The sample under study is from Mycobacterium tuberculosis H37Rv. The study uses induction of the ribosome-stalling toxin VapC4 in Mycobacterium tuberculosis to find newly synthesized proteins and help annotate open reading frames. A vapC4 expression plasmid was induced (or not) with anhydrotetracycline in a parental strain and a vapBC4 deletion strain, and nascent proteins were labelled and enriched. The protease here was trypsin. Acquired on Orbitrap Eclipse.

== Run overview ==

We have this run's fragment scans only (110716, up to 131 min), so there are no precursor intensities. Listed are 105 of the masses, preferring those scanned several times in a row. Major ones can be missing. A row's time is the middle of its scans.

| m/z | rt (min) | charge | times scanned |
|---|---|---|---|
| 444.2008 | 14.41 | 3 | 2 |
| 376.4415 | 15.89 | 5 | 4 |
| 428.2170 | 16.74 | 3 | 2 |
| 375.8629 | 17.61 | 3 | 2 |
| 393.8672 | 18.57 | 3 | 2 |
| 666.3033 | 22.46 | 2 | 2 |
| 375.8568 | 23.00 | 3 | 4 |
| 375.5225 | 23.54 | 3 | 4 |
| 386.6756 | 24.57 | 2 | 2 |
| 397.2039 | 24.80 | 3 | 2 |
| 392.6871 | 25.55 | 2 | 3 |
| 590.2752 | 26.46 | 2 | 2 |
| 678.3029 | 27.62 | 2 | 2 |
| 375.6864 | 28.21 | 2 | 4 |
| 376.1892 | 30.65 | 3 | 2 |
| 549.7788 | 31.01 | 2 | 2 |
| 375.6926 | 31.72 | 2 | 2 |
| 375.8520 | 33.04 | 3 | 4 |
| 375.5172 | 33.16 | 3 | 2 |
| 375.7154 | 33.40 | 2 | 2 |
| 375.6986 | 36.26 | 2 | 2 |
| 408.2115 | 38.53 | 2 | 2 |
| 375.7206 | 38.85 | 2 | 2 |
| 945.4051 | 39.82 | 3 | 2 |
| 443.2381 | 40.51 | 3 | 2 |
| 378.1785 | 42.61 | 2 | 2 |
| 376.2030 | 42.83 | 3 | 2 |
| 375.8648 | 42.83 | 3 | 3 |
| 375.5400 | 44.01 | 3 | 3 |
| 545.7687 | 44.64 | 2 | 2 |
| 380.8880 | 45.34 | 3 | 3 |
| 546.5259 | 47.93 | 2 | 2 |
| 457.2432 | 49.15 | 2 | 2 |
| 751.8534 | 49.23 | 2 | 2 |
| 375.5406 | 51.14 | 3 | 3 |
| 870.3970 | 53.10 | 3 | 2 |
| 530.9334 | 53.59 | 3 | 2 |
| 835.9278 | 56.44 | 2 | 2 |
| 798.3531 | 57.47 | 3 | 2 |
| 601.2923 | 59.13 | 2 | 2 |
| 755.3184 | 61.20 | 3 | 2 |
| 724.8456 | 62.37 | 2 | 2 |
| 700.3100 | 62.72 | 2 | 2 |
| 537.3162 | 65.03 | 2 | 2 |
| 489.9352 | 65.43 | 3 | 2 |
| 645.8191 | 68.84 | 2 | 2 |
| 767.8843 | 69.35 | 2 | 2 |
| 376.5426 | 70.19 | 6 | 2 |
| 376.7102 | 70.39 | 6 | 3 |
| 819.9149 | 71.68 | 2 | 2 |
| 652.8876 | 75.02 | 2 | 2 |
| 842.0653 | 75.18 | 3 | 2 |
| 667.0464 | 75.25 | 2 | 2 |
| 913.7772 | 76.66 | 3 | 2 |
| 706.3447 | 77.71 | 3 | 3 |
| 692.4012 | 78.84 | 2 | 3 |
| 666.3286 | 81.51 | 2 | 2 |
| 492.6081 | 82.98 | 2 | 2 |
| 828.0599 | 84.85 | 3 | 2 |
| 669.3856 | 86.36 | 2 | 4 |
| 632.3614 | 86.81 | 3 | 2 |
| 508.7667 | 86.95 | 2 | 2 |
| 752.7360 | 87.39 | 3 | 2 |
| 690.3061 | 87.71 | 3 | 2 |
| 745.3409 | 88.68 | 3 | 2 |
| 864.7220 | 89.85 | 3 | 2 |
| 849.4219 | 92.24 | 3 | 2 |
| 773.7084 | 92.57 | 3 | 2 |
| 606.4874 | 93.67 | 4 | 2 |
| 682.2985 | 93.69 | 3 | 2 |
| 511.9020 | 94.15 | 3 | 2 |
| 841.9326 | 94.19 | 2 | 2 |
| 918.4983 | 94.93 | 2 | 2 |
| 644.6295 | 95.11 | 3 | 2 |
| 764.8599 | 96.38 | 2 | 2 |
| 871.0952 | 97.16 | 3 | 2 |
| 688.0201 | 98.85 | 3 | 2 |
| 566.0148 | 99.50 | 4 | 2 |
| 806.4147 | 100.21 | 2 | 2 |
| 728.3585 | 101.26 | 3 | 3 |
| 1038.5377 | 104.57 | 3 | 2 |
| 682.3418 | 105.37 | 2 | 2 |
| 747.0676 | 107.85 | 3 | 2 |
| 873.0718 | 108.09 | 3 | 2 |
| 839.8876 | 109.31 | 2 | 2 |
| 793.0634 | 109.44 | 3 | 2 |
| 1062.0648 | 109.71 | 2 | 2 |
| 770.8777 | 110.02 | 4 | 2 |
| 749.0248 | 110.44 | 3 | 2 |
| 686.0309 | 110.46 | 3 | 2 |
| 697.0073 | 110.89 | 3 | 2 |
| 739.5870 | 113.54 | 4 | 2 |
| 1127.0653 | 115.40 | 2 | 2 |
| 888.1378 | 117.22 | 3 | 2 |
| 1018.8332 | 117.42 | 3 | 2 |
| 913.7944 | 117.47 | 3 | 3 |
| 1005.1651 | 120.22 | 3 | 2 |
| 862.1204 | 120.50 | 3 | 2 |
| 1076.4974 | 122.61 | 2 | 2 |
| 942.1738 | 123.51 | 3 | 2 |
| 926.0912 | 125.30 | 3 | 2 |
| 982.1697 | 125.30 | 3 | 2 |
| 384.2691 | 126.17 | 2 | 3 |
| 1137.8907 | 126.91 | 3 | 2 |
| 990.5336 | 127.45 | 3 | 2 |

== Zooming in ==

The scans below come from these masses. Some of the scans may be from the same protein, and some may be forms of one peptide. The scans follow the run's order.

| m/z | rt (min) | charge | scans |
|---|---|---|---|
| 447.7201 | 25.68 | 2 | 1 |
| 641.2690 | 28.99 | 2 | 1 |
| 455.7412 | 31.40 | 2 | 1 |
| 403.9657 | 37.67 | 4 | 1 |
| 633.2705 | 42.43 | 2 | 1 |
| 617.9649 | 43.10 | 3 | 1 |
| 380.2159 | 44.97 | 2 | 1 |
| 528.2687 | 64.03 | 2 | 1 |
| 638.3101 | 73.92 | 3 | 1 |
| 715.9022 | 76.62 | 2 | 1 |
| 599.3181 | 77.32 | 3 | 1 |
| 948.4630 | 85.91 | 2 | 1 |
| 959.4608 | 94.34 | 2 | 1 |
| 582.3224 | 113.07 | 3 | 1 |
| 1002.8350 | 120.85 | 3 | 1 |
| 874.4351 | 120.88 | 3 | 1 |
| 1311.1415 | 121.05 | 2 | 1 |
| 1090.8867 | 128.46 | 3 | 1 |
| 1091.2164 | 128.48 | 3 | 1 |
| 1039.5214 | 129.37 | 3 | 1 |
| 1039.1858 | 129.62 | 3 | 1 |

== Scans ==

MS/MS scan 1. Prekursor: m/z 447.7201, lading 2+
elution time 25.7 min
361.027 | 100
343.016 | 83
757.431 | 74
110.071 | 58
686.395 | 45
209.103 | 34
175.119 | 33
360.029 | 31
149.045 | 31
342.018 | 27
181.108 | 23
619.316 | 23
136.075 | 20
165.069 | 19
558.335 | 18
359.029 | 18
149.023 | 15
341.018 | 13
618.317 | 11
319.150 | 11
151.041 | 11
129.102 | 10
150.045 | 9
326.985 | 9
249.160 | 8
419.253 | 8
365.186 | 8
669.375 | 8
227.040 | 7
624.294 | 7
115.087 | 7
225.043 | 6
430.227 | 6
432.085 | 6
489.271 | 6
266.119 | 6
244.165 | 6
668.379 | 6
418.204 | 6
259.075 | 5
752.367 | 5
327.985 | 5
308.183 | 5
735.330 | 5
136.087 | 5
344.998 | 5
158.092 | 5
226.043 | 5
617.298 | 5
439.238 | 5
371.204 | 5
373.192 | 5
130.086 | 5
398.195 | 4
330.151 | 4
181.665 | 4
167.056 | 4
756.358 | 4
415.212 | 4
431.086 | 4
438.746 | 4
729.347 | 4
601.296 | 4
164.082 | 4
Fragment ions: y1-NH3 = 158.092, y1 = 175.119, y4 = 489.271, y5-NH3 = 601.296, y5 = 618.317
Top candidate: EFELNSR
Confidence: 0.55
Protein: Uncharacterized protein Rv2004c (Rv2004c, P9WLN3), if the peptide is right

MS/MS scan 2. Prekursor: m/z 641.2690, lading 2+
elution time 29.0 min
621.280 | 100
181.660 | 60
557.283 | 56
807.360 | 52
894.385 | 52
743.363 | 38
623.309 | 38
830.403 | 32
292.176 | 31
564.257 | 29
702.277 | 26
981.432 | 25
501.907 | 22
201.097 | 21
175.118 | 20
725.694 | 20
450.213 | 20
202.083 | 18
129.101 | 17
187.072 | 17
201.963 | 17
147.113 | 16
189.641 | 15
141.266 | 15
Fragment ions: y1 = 175.118, b2 = 187.072, internal-GGS = 202.083, y3 = 450.213, y5-CH4SO = 557.283, y4 = 564.257, y5 = 621.280, y6-CH4SO = 743.363, y6 = 807.360, y7 = 894.385, y8 = 981.432
Top candidate: ADGGSSWGNQM(+15.99)R
Confidence: 0.99
Protein: Peptide chain release factor 2 (prfB, P9WHG1)

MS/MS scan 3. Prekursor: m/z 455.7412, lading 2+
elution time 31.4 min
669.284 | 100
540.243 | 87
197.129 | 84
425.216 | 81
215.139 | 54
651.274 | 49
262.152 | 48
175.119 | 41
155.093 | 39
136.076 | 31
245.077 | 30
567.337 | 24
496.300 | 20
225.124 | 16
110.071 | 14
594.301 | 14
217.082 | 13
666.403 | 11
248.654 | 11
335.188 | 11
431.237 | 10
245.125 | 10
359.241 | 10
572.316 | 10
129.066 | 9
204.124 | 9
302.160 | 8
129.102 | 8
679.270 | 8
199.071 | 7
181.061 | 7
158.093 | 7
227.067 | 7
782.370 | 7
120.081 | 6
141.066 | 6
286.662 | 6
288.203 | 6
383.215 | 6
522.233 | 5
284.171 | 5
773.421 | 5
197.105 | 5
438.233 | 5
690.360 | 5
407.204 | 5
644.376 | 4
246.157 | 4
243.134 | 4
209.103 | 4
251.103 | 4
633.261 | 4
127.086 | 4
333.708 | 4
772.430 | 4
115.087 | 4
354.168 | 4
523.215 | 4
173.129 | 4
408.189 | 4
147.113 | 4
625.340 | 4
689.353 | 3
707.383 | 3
Fragment ions: immonium H = 110.071, y1-NH3 = 158.093, y1 = 175.119, a2 = 217.082, b2-H2O = 227.067, b2 = 245.077, y2 = 246.157, y4 2+ = 248.654, y5 2+ = 284.171, y6 2+ = 333.708, y3 = 359.241, y4 = 496.300, y5 = 567.337, y6 = 666.403
Top candidate: DEVAHLAR
Confidence: 0.99
Protein: Glutamyl-tRNA(Gln) amidotransferase subunit C (gatC, P9WN59)
Another precursor seems to contribute: ELEDYSR (2+), giving b2 = 243.134, y2 = 262.152, y3 = 425.216, y4 = 540.243, y5 = 669.284, y6 = 782.370

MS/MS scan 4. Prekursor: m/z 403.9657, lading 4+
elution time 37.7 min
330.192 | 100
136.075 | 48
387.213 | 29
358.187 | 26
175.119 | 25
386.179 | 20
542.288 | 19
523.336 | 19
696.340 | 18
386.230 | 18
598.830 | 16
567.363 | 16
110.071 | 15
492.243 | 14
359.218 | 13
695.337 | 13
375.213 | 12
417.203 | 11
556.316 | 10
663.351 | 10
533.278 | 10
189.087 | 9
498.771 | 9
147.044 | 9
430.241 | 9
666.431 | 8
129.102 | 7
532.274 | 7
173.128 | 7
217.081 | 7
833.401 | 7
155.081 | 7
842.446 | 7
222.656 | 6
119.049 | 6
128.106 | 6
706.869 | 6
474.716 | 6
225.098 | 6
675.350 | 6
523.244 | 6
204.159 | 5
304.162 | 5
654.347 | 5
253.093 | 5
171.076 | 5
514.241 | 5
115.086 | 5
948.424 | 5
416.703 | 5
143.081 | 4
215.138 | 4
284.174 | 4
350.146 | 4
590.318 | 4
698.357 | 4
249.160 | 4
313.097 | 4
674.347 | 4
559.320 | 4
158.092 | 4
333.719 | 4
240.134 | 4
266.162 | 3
Fragment ions: immonium H = 110.071, y1-NH3 = 158.092, a2 = 173.128, y1 = 175.119, y3 2+ = 222.656, b4 = 417.203, y7 2+ = 430.241, b9 2+ = 492.243, y8 2+ = 498.771, y9-H2O 2+ = 533.278, y9 2+ = 542.288, y4-NH3 = 556.316, y10-NH3 2+ = 590.318, y10 2+ = 598.830, y11-H2O 2+ = 654.347, y11 2+ = 663.351, y12-NH3 2+ = 698.357, y12 2+ = 706.869, y7-NH3 = 842.446
Top candidate: VTSELSHTQGELRR
Confidence: 0.99
Protein: Peptide chain release factor 2 (prfB, P9WHG1)

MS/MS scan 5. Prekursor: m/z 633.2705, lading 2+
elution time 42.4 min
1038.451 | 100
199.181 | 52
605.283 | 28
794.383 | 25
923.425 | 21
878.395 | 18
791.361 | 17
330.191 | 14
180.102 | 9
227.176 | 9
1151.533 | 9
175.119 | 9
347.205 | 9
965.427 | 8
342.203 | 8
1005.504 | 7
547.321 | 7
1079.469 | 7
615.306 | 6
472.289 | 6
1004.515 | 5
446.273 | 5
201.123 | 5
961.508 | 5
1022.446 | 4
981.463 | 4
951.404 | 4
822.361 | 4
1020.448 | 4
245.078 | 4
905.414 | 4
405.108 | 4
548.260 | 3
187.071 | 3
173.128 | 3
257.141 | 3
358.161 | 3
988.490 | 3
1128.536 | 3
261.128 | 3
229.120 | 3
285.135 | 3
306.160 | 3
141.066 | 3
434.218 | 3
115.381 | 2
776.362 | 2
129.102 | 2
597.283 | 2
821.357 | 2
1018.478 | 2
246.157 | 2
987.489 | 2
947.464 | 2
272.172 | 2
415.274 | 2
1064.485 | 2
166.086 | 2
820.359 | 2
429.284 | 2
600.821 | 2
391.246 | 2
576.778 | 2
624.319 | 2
Against scan 2, the neutral mass is about 16.00 Da lighter. Shared peaks include that scan's b2 and y1. Shifted by that mass: scan 2's y3 to 434.218, y4 to 548.260, y5 to 605.283, y6 to 791.361, y7 to 878.395.
Fragment ions: y1 = 175.119, b2 = 187.071, y2 = 306.160, y3 = 434.218, y4 = 548.260, y5 = 605.283, y6 = 791.361, y7 = 878.395, y8 = 965.427, y9 = 1022.446, y10 = 1079.469
Top candidate: ADGGSSWGNQMR
Confidence: 0.99
Protein: Peptide chain release factor 2 (prfB, P9WHG1)
Another precursor seems to contribute: IIDEC(+57.02)STVTAR (2+), giving b2 = 227.176, y2 = 246.157, b3 = 342.203, y3 = 347.205, y4 = 446.273, y5 = 547.321, y7 = 794.383, y8 = 923.425, y9 = 1038.451, y10 = 1151.533

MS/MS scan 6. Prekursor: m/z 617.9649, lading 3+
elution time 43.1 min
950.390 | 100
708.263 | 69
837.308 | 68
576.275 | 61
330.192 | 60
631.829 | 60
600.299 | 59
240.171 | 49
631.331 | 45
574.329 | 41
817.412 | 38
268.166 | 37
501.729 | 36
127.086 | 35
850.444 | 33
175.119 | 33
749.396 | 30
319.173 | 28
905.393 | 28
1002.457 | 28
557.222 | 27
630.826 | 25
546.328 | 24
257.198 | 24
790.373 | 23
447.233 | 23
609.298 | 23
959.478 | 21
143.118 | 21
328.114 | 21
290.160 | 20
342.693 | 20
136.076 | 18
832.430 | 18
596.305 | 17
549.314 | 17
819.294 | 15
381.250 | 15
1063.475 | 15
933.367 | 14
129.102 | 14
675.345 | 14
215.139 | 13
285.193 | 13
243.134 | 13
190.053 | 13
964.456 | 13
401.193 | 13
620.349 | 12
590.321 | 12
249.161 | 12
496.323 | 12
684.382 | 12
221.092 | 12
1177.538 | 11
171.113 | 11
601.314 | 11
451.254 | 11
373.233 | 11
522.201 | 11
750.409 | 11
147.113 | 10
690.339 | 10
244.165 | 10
Fragment ions: a2 = 143.118, b2 = 171.113, y1 = 175.119, y3 = 319.173, internal-PDD = 328.114, y4 = 447.233, y9 2+ = 501.729, b6 = 549.314, y5 = 576.275, b7 = 620.349, y6 = 675.345, b8 = 749.396, y7 = 790.373, b9-H2O = 832.430, b9 = 850.444, y8 = 905.393, y9 = 1002.457, b12 = 1177.538
Top candidate: AVAVHAAETPDDVEQGSR
Confidence: 0.99
Protein: Universal stress protein Rv3134c (Rv3134c, P9WFD3)

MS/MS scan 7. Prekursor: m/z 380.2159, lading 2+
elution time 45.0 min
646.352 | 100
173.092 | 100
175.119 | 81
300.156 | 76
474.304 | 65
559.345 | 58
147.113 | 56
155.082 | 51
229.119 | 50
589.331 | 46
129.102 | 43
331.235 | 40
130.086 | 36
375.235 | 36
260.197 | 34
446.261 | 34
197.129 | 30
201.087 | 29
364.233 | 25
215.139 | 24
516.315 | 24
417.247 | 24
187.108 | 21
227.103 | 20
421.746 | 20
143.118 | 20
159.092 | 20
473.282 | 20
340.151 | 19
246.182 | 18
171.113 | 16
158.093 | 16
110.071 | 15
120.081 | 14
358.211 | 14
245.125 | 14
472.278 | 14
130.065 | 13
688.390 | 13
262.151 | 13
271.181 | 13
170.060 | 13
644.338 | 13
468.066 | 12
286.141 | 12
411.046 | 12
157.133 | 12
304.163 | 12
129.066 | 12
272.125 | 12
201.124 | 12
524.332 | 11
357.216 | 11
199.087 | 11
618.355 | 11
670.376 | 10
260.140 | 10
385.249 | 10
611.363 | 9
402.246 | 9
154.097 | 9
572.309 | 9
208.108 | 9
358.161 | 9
Fragment ions: y1-H2O = 129.102, y1-NH3 = 130.086, y1 = 147.113, a2 = 173.092, b2 = 201.087, y2 = 260.197, internal-LDA = 300.156, y3 = 331.235, internal-ELD-H2O = 340.151, internal-ELD = 358.161, y4 = 446.261, y5 = 559.345, y6-H2O = 670.376, y6 = 688.390
Top candidate: AELDALK
Confidence: 0.99
Protein: Peptide chain release factor 2 (prfB, P9WHG1)

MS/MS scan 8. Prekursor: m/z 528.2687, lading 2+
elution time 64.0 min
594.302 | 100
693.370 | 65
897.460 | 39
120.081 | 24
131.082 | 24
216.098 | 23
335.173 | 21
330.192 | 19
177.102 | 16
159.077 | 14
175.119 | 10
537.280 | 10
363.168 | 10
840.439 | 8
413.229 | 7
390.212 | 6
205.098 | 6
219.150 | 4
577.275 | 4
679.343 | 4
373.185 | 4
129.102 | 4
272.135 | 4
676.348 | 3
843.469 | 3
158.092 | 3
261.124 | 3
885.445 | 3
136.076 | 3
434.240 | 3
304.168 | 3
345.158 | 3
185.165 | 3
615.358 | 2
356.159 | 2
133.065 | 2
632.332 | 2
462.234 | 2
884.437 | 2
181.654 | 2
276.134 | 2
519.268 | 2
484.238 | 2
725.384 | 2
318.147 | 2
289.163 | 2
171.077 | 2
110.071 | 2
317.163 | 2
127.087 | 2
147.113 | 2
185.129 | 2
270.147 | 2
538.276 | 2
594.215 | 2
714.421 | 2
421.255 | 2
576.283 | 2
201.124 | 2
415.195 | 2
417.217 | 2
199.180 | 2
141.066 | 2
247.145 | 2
Fragment ions: immonium F = 120.081, a2 = 131.082, b2-H2O = 141.066, y1-NH3 = 158.092, b2 = 159.077, y1 = 175.119, internal-GF-CO = 177.102, internal-GF = 205.098, b3 = 216.098, internal-FV-CO = 219.150, internal-FV = 247.145, y2-NH3 = 272.135, internal-AGF = 276.134, y2 = 289.163, internal-GFV = 304.168, a4 = 335.173, b4-H2O = 345.158, b4 = 363.168, y3-NH3 = 373.185, y3 = 390.212, a5 = 434.240, b5 = 462.234, parent-H2O 2+ = 519.268, y4 = 537.280, y5-NH3 = 577.275, y5 = 594.302, y6-NH3 = 676.348, y6 = 693.370, y7 = 840.439, y8 = 897.460
Top candidate: SAGFVGFTNR
Confidence: 0.99
Protein: Murein polymerase (ponA2, A0A5R1Z6W3)

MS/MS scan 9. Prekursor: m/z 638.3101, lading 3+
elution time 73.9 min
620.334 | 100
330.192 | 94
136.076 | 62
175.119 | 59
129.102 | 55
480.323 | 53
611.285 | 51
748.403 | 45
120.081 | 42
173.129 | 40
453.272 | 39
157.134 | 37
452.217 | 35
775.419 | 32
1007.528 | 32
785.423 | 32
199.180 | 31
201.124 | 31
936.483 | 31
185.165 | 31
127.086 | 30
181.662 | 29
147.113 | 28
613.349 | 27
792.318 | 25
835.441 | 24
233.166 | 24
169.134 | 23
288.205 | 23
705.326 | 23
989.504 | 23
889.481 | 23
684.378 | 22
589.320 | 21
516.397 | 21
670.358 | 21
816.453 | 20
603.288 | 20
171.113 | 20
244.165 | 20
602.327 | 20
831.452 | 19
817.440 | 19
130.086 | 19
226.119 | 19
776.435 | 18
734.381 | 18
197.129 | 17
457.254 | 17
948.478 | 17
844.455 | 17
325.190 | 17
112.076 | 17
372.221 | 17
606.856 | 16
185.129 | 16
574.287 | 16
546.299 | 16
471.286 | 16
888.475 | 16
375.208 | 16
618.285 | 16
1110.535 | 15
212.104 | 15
Fragment ions: immonium F = 120.081, y1-H2O = 129.102, y1-NH3 = 130.086, y1 = 147.113, y2-NH3 = 201.124, y7 = 748.403, b8 = 792.318, y8-H2O = 817.440, y8 = 835.441, y9 = 936.483, y10-H2O = 989.504, y10 = 1007.528
Top candidate: GSM(+15.99)NVTDALATSPNTAFAK as its M+1 isotope
Confidence: 0.90
Protein: Murein polymerase (ponA2, A0A5R1Z6W3)

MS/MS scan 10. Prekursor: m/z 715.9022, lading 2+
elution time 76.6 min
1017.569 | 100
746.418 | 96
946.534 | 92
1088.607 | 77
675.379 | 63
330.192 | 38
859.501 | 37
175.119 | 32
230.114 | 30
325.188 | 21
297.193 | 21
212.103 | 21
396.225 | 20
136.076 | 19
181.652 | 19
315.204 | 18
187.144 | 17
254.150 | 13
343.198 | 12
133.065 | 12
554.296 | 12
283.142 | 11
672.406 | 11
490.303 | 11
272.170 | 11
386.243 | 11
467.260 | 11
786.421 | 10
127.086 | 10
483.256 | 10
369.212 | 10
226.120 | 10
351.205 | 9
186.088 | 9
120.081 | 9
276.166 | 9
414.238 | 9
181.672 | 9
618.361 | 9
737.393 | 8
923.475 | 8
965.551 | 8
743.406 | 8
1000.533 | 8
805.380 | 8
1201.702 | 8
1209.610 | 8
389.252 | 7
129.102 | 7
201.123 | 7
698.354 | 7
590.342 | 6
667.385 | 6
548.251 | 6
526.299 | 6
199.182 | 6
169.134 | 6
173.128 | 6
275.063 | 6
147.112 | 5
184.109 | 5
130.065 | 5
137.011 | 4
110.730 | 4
Fragment ions: internal-SI-CO = 173.128, y1 = 175.119, internal-GQ = 186.088, internal-SI = 201.123, b3-H2O = 212.103, b3 = 230.114, y2 = 276.166, a4 = 315.204, b4-H2O = 325.188, b4 = 343.198, a5 = 386.243, y3 = 389.252, b5-H2O = 396.225, b5 = 414.238, b6-H2O = 467.260, y4 = 490.303, b7-H2O = 554.296, y5 = 618.361, b8-H2O = 667.385, y6 = 675.379, y7 = 746.418, y8 = 859.501, y9 = 946.534, y10 = 1017.569, y11 = 1088.607, y12 = 1201.702
Top candidate: AGTLAASIAGQTLTR
Confidence: 0.99
Protein: Probable conserved transmembrane protein (Rv0180c, O07424)

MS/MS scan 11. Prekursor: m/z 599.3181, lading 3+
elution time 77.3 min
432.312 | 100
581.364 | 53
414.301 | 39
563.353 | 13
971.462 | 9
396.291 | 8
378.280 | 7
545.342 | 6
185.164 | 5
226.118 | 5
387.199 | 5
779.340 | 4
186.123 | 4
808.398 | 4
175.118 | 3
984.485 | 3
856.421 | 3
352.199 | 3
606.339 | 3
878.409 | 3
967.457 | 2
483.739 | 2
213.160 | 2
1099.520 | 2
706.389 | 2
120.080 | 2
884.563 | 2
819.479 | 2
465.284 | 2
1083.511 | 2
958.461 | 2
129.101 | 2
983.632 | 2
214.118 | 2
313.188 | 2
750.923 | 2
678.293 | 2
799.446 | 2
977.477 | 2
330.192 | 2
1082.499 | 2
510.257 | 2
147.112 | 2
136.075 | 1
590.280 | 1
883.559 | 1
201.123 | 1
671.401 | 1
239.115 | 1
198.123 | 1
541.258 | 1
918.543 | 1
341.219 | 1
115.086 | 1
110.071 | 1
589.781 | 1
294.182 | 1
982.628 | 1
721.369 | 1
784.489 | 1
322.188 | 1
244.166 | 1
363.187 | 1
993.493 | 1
Fragment ions: immonium H = 110.071, y1-H2O = 129.101, y1 = 147.112, b3 = 352.199, b4 = 465.284, y5 = 678.293, b7 = 706.389, y6 = 779.340, b8 = 819.479, y7 = 878.409, b9 = 918.543, y8 = 977.477
Top candidate: LTHIPSGIVVTC(+57.02)QNEK
Confidence: 0.90
Protein: Peptide chain release factor 2 (prfB, P9WHG1)

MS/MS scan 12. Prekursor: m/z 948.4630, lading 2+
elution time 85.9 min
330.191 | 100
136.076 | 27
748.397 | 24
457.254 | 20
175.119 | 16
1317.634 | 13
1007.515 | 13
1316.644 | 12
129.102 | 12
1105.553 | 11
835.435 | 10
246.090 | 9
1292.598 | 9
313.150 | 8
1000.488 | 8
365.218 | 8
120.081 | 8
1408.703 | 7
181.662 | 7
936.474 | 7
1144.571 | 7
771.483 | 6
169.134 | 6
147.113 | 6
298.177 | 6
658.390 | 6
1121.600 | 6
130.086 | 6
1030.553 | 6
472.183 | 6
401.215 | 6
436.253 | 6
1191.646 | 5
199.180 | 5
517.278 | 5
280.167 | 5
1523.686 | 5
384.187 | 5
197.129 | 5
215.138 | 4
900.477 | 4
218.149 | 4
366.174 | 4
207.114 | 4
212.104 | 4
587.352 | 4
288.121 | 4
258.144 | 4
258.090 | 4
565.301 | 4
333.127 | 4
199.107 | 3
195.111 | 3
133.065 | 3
Fragment ions: immonium F = 120.081, y1-H2O = 129.102, y1-NH3 = 130.086, y1 = 147.113, y2 = 218.149, b3-H2O = 258.090, internal-TDA = 288.121, internal-PNT = 313.150, y3 = 365.218, internal-PNTA = 384.187, y4 = 436.253, b5-NH3 = 472.183, y7 = 748.397, y8 = 835.435, y9 = 936.474, y10 = 1007.515, y12 = 1191.646
Top candidate: GSMNVTDALATSPNTAFAK
Confidence: 0.99
Protein: Murein polymerase (ponA2, A0A5R1Z6W3)

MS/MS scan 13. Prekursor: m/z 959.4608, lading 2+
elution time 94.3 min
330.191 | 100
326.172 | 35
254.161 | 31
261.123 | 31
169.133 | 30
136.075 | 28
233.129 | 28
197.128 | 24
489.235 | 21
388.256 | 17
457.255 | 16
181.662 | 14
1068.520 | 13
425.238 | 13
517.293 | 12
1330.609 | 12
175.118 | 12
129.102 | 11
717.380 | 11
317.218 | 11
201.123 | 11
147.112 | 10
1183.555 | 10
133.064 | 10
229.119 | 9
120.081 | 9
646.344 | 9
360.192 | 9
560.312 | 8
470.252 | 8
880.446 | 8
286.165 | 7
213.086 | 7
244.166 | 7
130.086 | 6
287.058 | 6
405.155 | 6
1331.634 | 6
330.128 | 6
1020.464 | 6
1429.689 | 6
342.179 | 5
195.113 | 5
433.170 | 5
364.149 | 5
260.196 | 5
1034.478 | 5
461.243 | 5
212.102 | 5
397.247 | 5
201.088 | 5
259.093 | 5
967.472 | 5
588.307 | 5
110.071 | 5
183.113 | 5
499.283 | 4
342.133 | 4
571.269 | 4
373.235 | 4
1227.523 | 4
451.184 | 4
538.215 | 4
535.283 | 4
Fragment ions: immonium F = 120.081, y1-H2O = 129.102, y1-NH3 = 130.086, immonium Y = 136.075, y1 = 147.112, a2 = 233.129, y2 = 260.196, b2 = 261.123, y3 = 317.218, internal-PVE = 326.172, internal-AEE = 330.128, b3-H2O = 342.179, b3 = 360.192, internal-FDT = 364.149, y4 = 388.256, internal-PVEV = 425.238, internal-FDTS = 451.184, b4 = 489.235, y5-H2O = 499.283, y5 = 517.293, a5 = 560.312, b5 = 588.307, y6 = 646.344, y7 = 717.380, y8 = 880.446, y9 = 967.472, b9-H2O = 1020.464, y10 = 1068.520, y11 = 1183.555, y12 = 1330.609, y13 = 1429.689
Top candidate: YPVEVFDTSYAEEAGIK
Confidence: 0.99
Protein: Peptide chain release factor 2 (prfB, P9WHG1)

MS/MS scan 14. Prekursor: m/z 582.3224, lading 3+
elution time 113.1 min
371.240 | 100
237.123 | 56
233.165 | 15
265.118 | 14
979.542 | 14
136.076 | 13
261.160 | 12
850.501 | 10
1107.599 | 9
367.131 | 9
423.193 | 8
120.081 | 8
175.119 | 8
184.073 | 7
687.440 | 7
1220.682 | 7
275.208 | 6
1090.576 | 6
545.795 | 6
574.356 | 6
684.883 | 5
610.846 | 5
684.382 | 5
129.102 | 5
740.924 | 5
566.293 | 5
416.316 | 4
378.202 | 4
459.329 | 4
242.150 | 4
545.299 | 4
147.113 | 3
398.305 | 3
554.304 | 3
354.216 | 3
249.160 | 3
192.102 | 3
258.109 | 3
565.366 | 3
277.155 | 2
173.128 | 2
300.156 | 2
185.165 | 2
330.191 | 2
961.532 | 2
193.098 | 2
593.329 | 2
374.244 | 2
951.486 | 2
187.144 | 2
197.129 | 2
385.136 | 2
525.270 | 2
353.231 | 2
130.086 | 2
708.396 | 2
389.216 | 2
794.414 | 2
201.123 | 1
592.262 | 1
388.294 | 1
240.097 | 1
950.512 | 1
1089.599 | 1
Fragment ions: no assignments
Top candidate: no reliable match

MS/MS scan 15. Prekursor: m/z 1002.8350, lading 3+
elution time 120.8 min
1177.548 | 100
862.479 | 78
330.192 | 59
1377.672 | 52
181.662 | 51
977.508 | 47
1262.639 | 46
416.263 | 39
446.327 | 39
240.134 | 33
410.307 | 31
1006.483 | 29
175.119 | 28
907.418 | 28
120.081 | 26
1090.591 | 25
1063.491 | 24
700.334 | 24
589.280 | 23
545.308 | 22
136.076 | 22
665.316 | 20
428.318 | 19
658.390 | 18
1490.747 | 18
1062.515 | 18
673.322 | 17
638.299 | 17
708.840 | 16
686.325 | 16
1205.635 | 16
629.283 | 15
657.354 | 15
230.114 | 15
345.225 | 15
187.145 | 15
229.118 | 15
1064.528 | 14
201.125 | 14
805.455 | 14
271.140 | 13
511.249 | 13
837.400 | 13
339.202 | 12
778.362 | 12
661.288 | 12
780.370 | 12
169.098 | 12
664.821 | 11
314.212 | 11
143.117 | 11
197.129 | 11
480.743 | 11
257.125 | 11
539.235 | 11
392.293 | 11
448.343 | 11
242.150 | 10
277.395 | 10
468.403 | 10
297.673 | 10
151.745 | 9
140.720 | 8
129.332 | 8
Fragment ions: immonium F = 120.081, immonium Y = 136.076, internal-PA = 169.098, y1 = 175.119, a2 = 201.125, b2 = 229.118, internal-PAA = 240.134, internal-AAV = 242.150, internal-VGN = 271.140, internal-PAAV = 339.202, y3 = 345.225, y4 = 416.263, y9-NH3 2+ = 480.743, y5 = 545.308, b10 2+ = 589.280, b11-NH3 2+ = 629.283, y6 = 658.390, b12-NH3 2+ = 664.821, b12 2+ = 673.322, b13-NH3 2+ = 700.334, b13 2+ = 708.840, b6 = 778.362, y7 = 805.455, y8 = 862.479, b7 = 907.418, y9 = 977.508, b8 = 1006.483, b9 = 1063.491, y10 = 1090.591, b10 = 1177.548, y11 = 1205.635, y12 = 1262.639, y13 = 1377.672, y14 = 1490.747
Top candidate: DLRTEYEVGNPAAVLDGDLDGFLEAGIR as its M+1 isotope
Confidence: 0.99
Protein: Peptide chain release factor 2 (prfB, P9WHG1)

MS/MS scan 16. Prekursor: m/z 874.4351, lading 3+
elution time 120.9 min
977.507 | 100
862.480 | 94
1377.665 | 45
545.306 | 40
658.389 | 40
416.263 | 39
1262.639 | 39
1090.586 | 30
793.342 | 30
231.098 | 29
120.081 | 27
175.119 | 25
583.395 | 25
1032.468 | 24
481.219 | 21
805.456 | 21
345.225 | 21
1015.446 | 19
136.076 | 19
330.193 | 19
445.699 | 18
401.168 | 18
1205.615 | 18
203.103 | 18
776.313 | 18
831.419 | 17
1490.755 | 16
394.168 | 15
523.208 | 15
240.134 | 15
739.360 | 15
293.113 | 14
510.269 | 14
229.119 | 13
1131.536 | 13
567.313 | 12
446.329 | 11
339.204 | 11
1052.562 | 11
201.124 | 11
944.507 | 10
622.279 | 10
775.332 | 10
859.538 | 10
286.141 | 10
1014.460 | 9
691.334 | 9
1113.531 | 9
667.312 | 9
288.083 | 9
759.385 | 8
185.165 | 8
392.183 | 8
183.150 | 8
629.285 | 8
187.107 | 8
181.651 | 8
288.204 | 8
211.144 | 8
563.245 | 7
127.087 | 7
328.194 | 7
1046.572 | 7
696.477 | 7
Fragment ions: immonium F = 120.081, immonium Y = 136.076, y1 = 175.119, internal-EV-CO = 201.124, a2 = 203.103, internal-EV = 229.119, b2 = 231.098, internal-PAA = 240.134, internal-EVG = 286.141, internal-DGD = 288.083, y2 = 288.204, internal-EY = 293.113, internal-PAAV = 339.204, y3 = 345.225, internal-YEV = 392.183, internal-LDGD = 401.168, y4 = 416.263, b4 = 523.208, y5 = 545.306, internal-PAAVLD = 567.313, b5 = 622.279, y6 = 658.389, b7-H2O = 775.332, b7-NH3 = 776.313, b7 = 793.342, y7 = 805.456, y8 = 862.480, y9 = 977.507, b10-H2O = 1014.460, b10-NH3 = 1015.446, b10 = 1032.468, y10 = 1090.586, b11-H2O = 1113.531, b11 = 1131.536, y11 = 1205.615, y12 = 1262.639, y13 = 1377.665, y14 = 1490.755
Top candidate: TEYEVGNPAAVLDGDLDGFLEAGIR
Confidence: 0.90
Protein: Peptide chain release factor 2 (prfB, P9WHG1)

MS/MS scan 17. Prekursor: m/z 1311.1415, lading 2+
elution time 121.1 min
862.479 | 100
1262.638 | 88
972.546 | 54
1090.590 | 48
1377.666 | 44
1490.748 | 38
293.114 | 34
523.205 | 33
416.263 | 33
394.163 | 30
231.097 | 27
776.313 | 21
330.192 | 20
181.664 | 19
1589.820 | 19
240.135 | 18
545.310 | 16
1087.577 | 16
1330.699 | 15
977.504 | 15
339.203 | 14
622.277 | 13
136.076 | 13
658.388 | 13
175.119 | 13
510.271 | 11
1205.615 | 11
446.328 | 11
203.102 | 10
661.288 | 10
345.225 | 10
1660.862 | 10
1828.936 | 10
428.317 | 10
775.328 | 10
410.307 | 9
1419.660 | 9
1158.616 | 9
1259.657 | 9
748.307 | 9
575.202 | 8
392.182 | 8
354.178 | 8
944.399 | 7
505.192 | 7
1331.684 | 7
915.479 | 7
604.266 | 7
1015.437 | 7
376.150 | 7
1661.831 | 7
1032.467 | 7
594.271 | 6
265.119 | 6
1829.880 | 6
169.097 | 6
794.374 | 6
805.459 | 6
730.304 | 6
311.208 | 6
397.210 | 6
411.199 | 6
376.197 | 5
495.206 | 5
Same neutral mass as scan 16, at another charge and at about the same time. The peaks in common include that scan's y7, y8, y9, y10, y11, y12, y13 and y14.
Fragment ions: immonium Y = 136.076, internal-PA = 169.097, y1 = 175.119, a2 = 203.102, b2 = 231.097, internal-PAA = 240.135, internal-EY-CO = 265.119, internal-EY = 293.114, internal-PAAV = 339.203, y3 = 345.225, internal-NPAA = 354.178, b3-H2O = 376.150, internal-YEV = 392.182, b3 = 394.163, y4 = 416.263, a4 = 495.206, b4-H2O = 505.192, b4 = 523.205, y5 = 545.310, b5-H2O = 604.266, b5 = 622.277, y6 = 658.388, b6-H2O = 661.288, b7-H2O = 775.328, b7-NH3 = 776.313, y7 = 805.459, y8 = 862.479, b9-NH3 = 944.399, y9 = 977.504, b10-NH3 = 1015.437, b10 = 1032.467, y10 = 1090.590, y11 = 1205.615, y12 = 1262.638, y13 = 1377.666, y14 = 1490.748, y15 = 1589.820, y16 = 1660.862, y18 = 1828.936
Top candidate: TEYEVGNPAAVLDGDLDGFLEAGIR
Confidence: 0.99
Protein: Peptide chain release factor 2 (prfB, P9WHG1)

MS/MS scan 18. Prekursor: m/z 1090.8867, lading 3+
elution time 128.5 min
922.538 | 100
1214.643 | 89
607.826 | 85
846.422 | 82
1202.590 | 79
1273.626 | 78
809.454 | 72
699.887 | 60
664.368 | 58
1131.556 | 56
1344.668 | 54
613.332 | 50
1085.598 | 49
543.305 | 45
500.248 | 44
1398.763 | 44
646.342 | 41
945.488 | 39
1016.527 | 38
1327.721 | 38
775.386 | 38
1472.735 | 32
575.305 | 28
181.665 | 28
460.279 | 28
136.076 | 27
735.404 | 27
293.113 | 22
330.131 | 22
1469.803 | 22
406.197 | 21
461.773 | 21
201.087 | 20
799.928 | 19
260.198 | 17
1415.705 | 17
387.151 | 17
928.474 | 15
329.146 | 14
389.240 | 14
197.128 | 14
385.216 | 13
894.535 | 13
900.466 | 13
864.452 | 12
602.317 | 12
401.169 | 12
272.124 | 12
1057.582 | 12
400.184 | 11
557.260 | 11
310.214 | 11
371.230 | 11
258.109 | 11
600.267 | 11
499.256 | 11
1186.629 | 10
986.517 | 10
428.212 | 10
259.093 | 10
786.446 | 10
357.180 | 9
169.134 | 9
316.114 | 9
Fragment ions: immonium Y = 136.076, internal-PV-CO = 169.134, internal-PV = 197.128, internal-AE = 201.087, internal-EAG = 258.109, internal-EE = 259.093, y2 = 260.198, internal-AAE = 272.124, internal-YE = 293.113, internal-LPV = 310.214, internal-EAD = 316.114, internal-EAGA = 329.146, internal-AEE = 330.131, internal-ADAV = 357.180, y3-H2O = 371.230, internal-EEAG = 387.151, y3 = 389.240, internal-AAEE = 401.169, internal-LYE = 406.197, y4 = 460.279, b8 2+ = 461.773, b4 = 500.248, b9 2+ = 543.305, y5 = 575.305, internal-PVLYE = 602.317, b10 2+ = 607.826, b5 = 613.332, y6 = 646.342, b11 2+ = 664.368, b12 2+ = 699.887, b13 2+ = 735.404, y7 = 775.386, b14 2+ = 799.928, b7 = 809.454, y8 = 846.422, b15 2+ = 864.452, b8 = 922.538, b17 2+ = 928.474, y9 = 945.488, y10 = 1016.527, b9 = 1085.598, y11 = 1131.556, y12 = 1202.590, b10 = 1214.643, y13 = 1273.626, b11 = 1327.721, y14 = 1344.668, b12 = 1398.763, y15 = 1415.705, b13 = 1469.803, y16 = 1472.735
Top candidate: RLDDLPVLYELAAEEAGAAAADAVAEADAELK
Confidence: 0.99
Protein: Peptide chain release factor 2 (prfB, P9WHG1)

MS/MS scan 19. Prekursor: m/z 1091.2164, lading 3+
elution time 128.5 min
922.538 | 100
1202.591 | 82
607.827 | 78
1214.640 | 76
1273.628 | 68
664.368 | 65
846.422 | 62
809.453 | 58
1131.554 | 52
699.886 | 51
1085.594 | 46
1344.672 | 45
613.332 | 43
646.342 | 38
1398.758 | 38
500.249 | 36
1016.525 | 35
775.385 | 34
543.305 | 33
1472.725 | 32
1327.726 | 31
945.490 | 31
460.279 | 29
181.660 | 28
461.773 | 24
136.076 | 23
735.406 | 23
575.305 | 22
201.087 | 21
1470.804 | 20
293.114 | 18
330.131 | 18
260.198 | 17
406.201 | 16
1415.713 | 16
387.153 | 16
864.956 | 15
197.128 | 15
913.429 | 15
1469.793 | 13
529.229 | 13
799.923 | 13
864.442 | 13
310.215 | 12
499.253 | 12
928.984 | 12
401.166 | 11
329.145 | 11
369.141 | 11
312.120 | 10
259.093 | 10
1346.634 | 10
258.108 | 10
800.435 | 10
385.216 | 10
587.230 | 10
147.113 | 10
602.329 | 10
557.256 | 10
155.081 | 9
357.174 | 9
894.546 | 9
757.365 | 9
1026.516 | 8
Fragment ions: immonium Y = 136.076, y1 = 147.113, internal-PV = 197.128, internal-AE = 201.087, internal-EAG = 258.108, internal-EE = 259.093, y2 = 260.198, internal-YE = 293.114, internal-LPV = 310.215, internal-AEE-H2O = 312.120, internal-EAGA = 329.145, internal-AEE = 330.131, b3 = 385.216, internal-EEAG = 387.153, internal-AAEE = 401.166, internal-LYE = 406.201, y4 = 460.279, b8 2+ = 461.773, b4 = 500.249, b9 2+ = 543.305, y5 = 575.305, b10 2+ = 607.827, b5 = 613.332, y6 = 646.342, b11 2+ = 664.368, b12 2+ = 699.886, b13 2+ = 735.406, y7 = 775.385, b14 2+ = 799.923, b7 = 809.453, y8 = 846.422, b15 2+ = 864.442, a8 = 894.546, b8 = 922.538, y9 = 945.490, y10 = 1016.525, b20-NH3 2+ = 1026.516, b9 = 1085.594, y11 = 1131.554, y12 = 1202.591, b10 = 1214.640, y13 = 1273.628, b11 = 1327.726, y14 = 1344.672, b12 = 1398.758, y15 = 1415.713, b13 = 1469.793, b13 isotope = 1470.804, y16 = 1472.725
Top candidate: RLDDLPVLYELAAEEAGAAAADAVAEADAELK as its M+1 isotope
Confidence: 0.99
Protein: Peptide chain release factor 2 (prfB, P9WHG1)

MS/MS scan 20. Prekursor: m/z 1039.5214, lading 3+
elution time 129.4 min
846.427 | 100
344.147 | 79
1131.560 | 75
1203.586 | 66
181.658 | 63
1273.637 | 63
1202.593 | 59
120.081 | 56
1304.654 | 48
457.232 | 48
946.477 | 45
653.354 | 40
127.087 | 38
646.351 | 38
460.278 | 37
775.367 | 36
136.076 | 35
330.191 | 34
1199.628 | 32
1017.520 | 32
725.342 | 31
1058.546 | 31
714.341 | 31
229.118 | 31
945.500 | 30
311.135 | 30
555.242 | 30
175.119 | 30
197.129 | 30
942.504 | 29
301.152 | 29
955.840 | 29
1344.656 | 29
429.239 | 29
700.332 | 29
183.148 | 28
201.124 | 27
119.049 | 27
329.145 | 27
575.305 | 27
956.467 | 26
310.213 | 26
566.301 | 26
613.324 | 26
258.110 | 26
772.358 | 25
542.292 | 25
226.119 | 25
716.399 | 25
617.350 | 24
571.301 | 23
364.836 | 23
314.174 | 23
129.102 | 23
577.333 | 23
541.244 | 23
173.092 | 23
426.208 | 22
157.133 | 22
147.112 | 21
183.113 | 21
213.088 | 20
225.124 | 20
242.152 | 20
Fragment ions: y1-H2O = 129.102, immonium Y = 136.076, y1 = 147.112, a2 = 201.124, b2 = 229.118, internal-AVA = 242.152, internal-EAG = 258.110, internal-LPV = 310.213, internal-ELA = 314.174, internal-EAGA = 329.145, b3 = 344.147, a4 = 429.239, b4 = 457.232, y4 = 460.278, y5 = 575.305, y6 = 646.351, b6 = 653.354, y8 = 846.427, y9 = 945.500, b9 = 1058.546, y11 = 1131.560, y12 = 1202.593, y13 = 1273.637, y14 = 1344.656
Top candidate: LDDLPVLYELAAEEAGAAAADAVAEADAELK as its M+2 isotope
Confidence: 0.99
Protein: Peptide chain release factor 2 (prfB, P9WHG1)

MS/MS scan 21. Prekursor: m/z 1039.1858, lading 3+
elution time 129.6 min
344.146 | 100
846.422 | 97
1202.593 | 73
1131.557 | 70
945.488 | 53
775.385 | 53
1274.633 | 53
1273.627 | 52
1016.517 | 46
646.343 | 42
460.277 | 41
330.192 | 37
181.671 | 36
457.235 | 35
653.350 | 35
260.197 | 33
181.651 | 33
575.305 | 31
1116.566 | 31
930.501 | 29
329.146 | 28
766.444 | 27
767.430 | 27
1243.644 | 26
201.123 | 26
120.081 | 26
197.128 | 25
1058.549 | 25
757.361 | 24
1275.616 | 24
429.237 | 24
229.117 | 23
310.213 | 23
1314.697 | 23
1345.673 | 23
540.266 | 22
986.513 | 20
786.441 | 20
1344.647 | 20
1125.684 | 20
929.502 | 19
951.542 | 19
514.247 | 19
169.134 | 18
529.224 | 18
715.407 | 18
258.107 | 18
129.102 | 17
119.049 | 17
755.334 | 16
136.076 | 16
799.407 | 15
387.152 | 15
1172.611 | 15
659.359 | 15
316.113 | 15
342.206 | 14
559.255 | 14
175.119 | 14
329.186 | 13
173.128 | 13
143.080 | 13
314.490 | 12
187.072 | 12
Fragment ions: y1-H2O = 129.102, immonium Y = 136.076, internal-AA = 143.080, internal-PV-CO = 169.134, internal-AD = 187.072, internal-PV = 197.128, a2 = 201.123, b2 = 229.117, internal-EAG = 258.107, y2 = 260.197, internal-LPV = 310.213, internal-EAD = 316.113, internal-EAGA = 329.146, b3 = 344.146, internal-EEAG = 387.152, a4 = 429.237, b4 = 457.235, y4 = 460.277, y5 = 575.305, y6 = 646.343, b6 = 653.350, internal-PVLYEL = 715.407, b7 = 766.444, y7 = 775.385, y8 = 846.422, b8 = 929.502, b8 isotope = 930.501, y9 = 945.488, y10 = 1016.517, b9 = 1058.549, y11 = 1131.557, y12 = 1202.593, y13 = 1273.627, y13 isotope = 1274.633
Top candidate: LDDLPVLYELAAEEAGAAAADAVAEADAELK as its M+1 isotope
Confidence: 0.99
Protein: Peptide chain release factor 2 (prfB, P9WHG1)

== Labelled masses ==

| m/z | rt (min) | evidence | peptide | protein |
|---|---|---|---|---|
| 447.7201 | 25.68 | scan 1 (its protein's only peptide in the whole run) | EFELNSR (uncertain) | Rv2004c, if the peptide is right (rests on one peptide) |
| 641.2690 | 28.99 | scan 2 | ADGGSSWGNQM(+15.99)R | prfB |
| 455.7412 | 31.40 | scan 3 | DEVAHLAR | gatC |
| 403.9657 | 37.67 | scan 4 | VTSELSHTQGELRR | prfB |
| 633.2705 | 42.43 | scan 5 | ADGGSSWGNQMR | prfB |
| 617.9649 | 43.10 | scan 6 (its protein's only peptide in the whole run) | AVAVHAAETPDDVEQGSR | Rv3134c (rests on one peptide) |
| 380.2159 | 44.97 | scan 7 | AELDALK | prfB |
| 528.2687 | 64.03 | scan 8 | SAGFVGFTNR | ponA2 |
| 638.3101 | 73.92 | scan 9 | GSM(+15.99)NVTDALATSPNTAFAK as its M+1 isotope | ponA2 |
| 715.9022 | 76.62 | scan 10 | AGTLAASIAGQTLTR | Probable conserved transmembrane protein (O07424) |
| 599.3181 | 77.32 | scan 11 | LTHIPSGIVVTC(+57.02)QNEK | prfB |
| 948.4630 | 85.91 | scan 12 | GSMNVTDALATSPNTAFAK | ponA2 |
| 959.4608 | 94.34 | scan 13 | YPVEVFDTSYAEEAGIK | prfB |
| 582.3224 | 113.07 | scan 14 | not assigned | - |
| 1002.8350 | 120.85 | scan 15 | DLRTEYEVGNPAAVLDGDLDGFLEAGIR as its M+1 isotope | prfB |
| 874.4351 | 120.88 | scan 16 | TEYEVGNPAAVLDGDLDGFLEAGIR | prfB |
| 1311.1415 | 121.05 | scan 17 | TEYEVGNPAAVLDGDLDGFLEAGIR | prfB |
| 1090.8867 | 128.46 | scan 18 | RLDDLPVLYELAAEEAGAAAADAVAEADAELK | prfB |
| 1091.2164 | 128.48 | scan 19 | RLDDLPVLYELAAEEAGAAAADAVAEADAELK as its M+1 isotope | prfB |
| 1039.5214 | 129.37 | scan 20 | LDDLPVLYELAAEEAGAAAADAVAEADAELK as its M+2 isotope | prfB |
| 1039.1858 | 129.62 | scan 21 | LDDLPVLYELAAEEAGAAAADAVAEADAELK as its M+1 isotope | prfB |

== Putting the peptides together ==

- Scans 2, 4, 5, 7, 11, 13, 15, 16, 17, 18, 19, 20 and 21: 9 peptides of Peptide chain release factor 2 (prfB, P9WHG1). These scans cover residues 54-67, 74-105, 162-178, 264-279, 306-324 and 336-363 of its 371 residues.
- Scans 8, 9 and 12: 2 peptides of Murein polymerase (ponA2, A0A5R1Z6W3). These scans cover residues 453-471 and 622-631 of its 810 residues.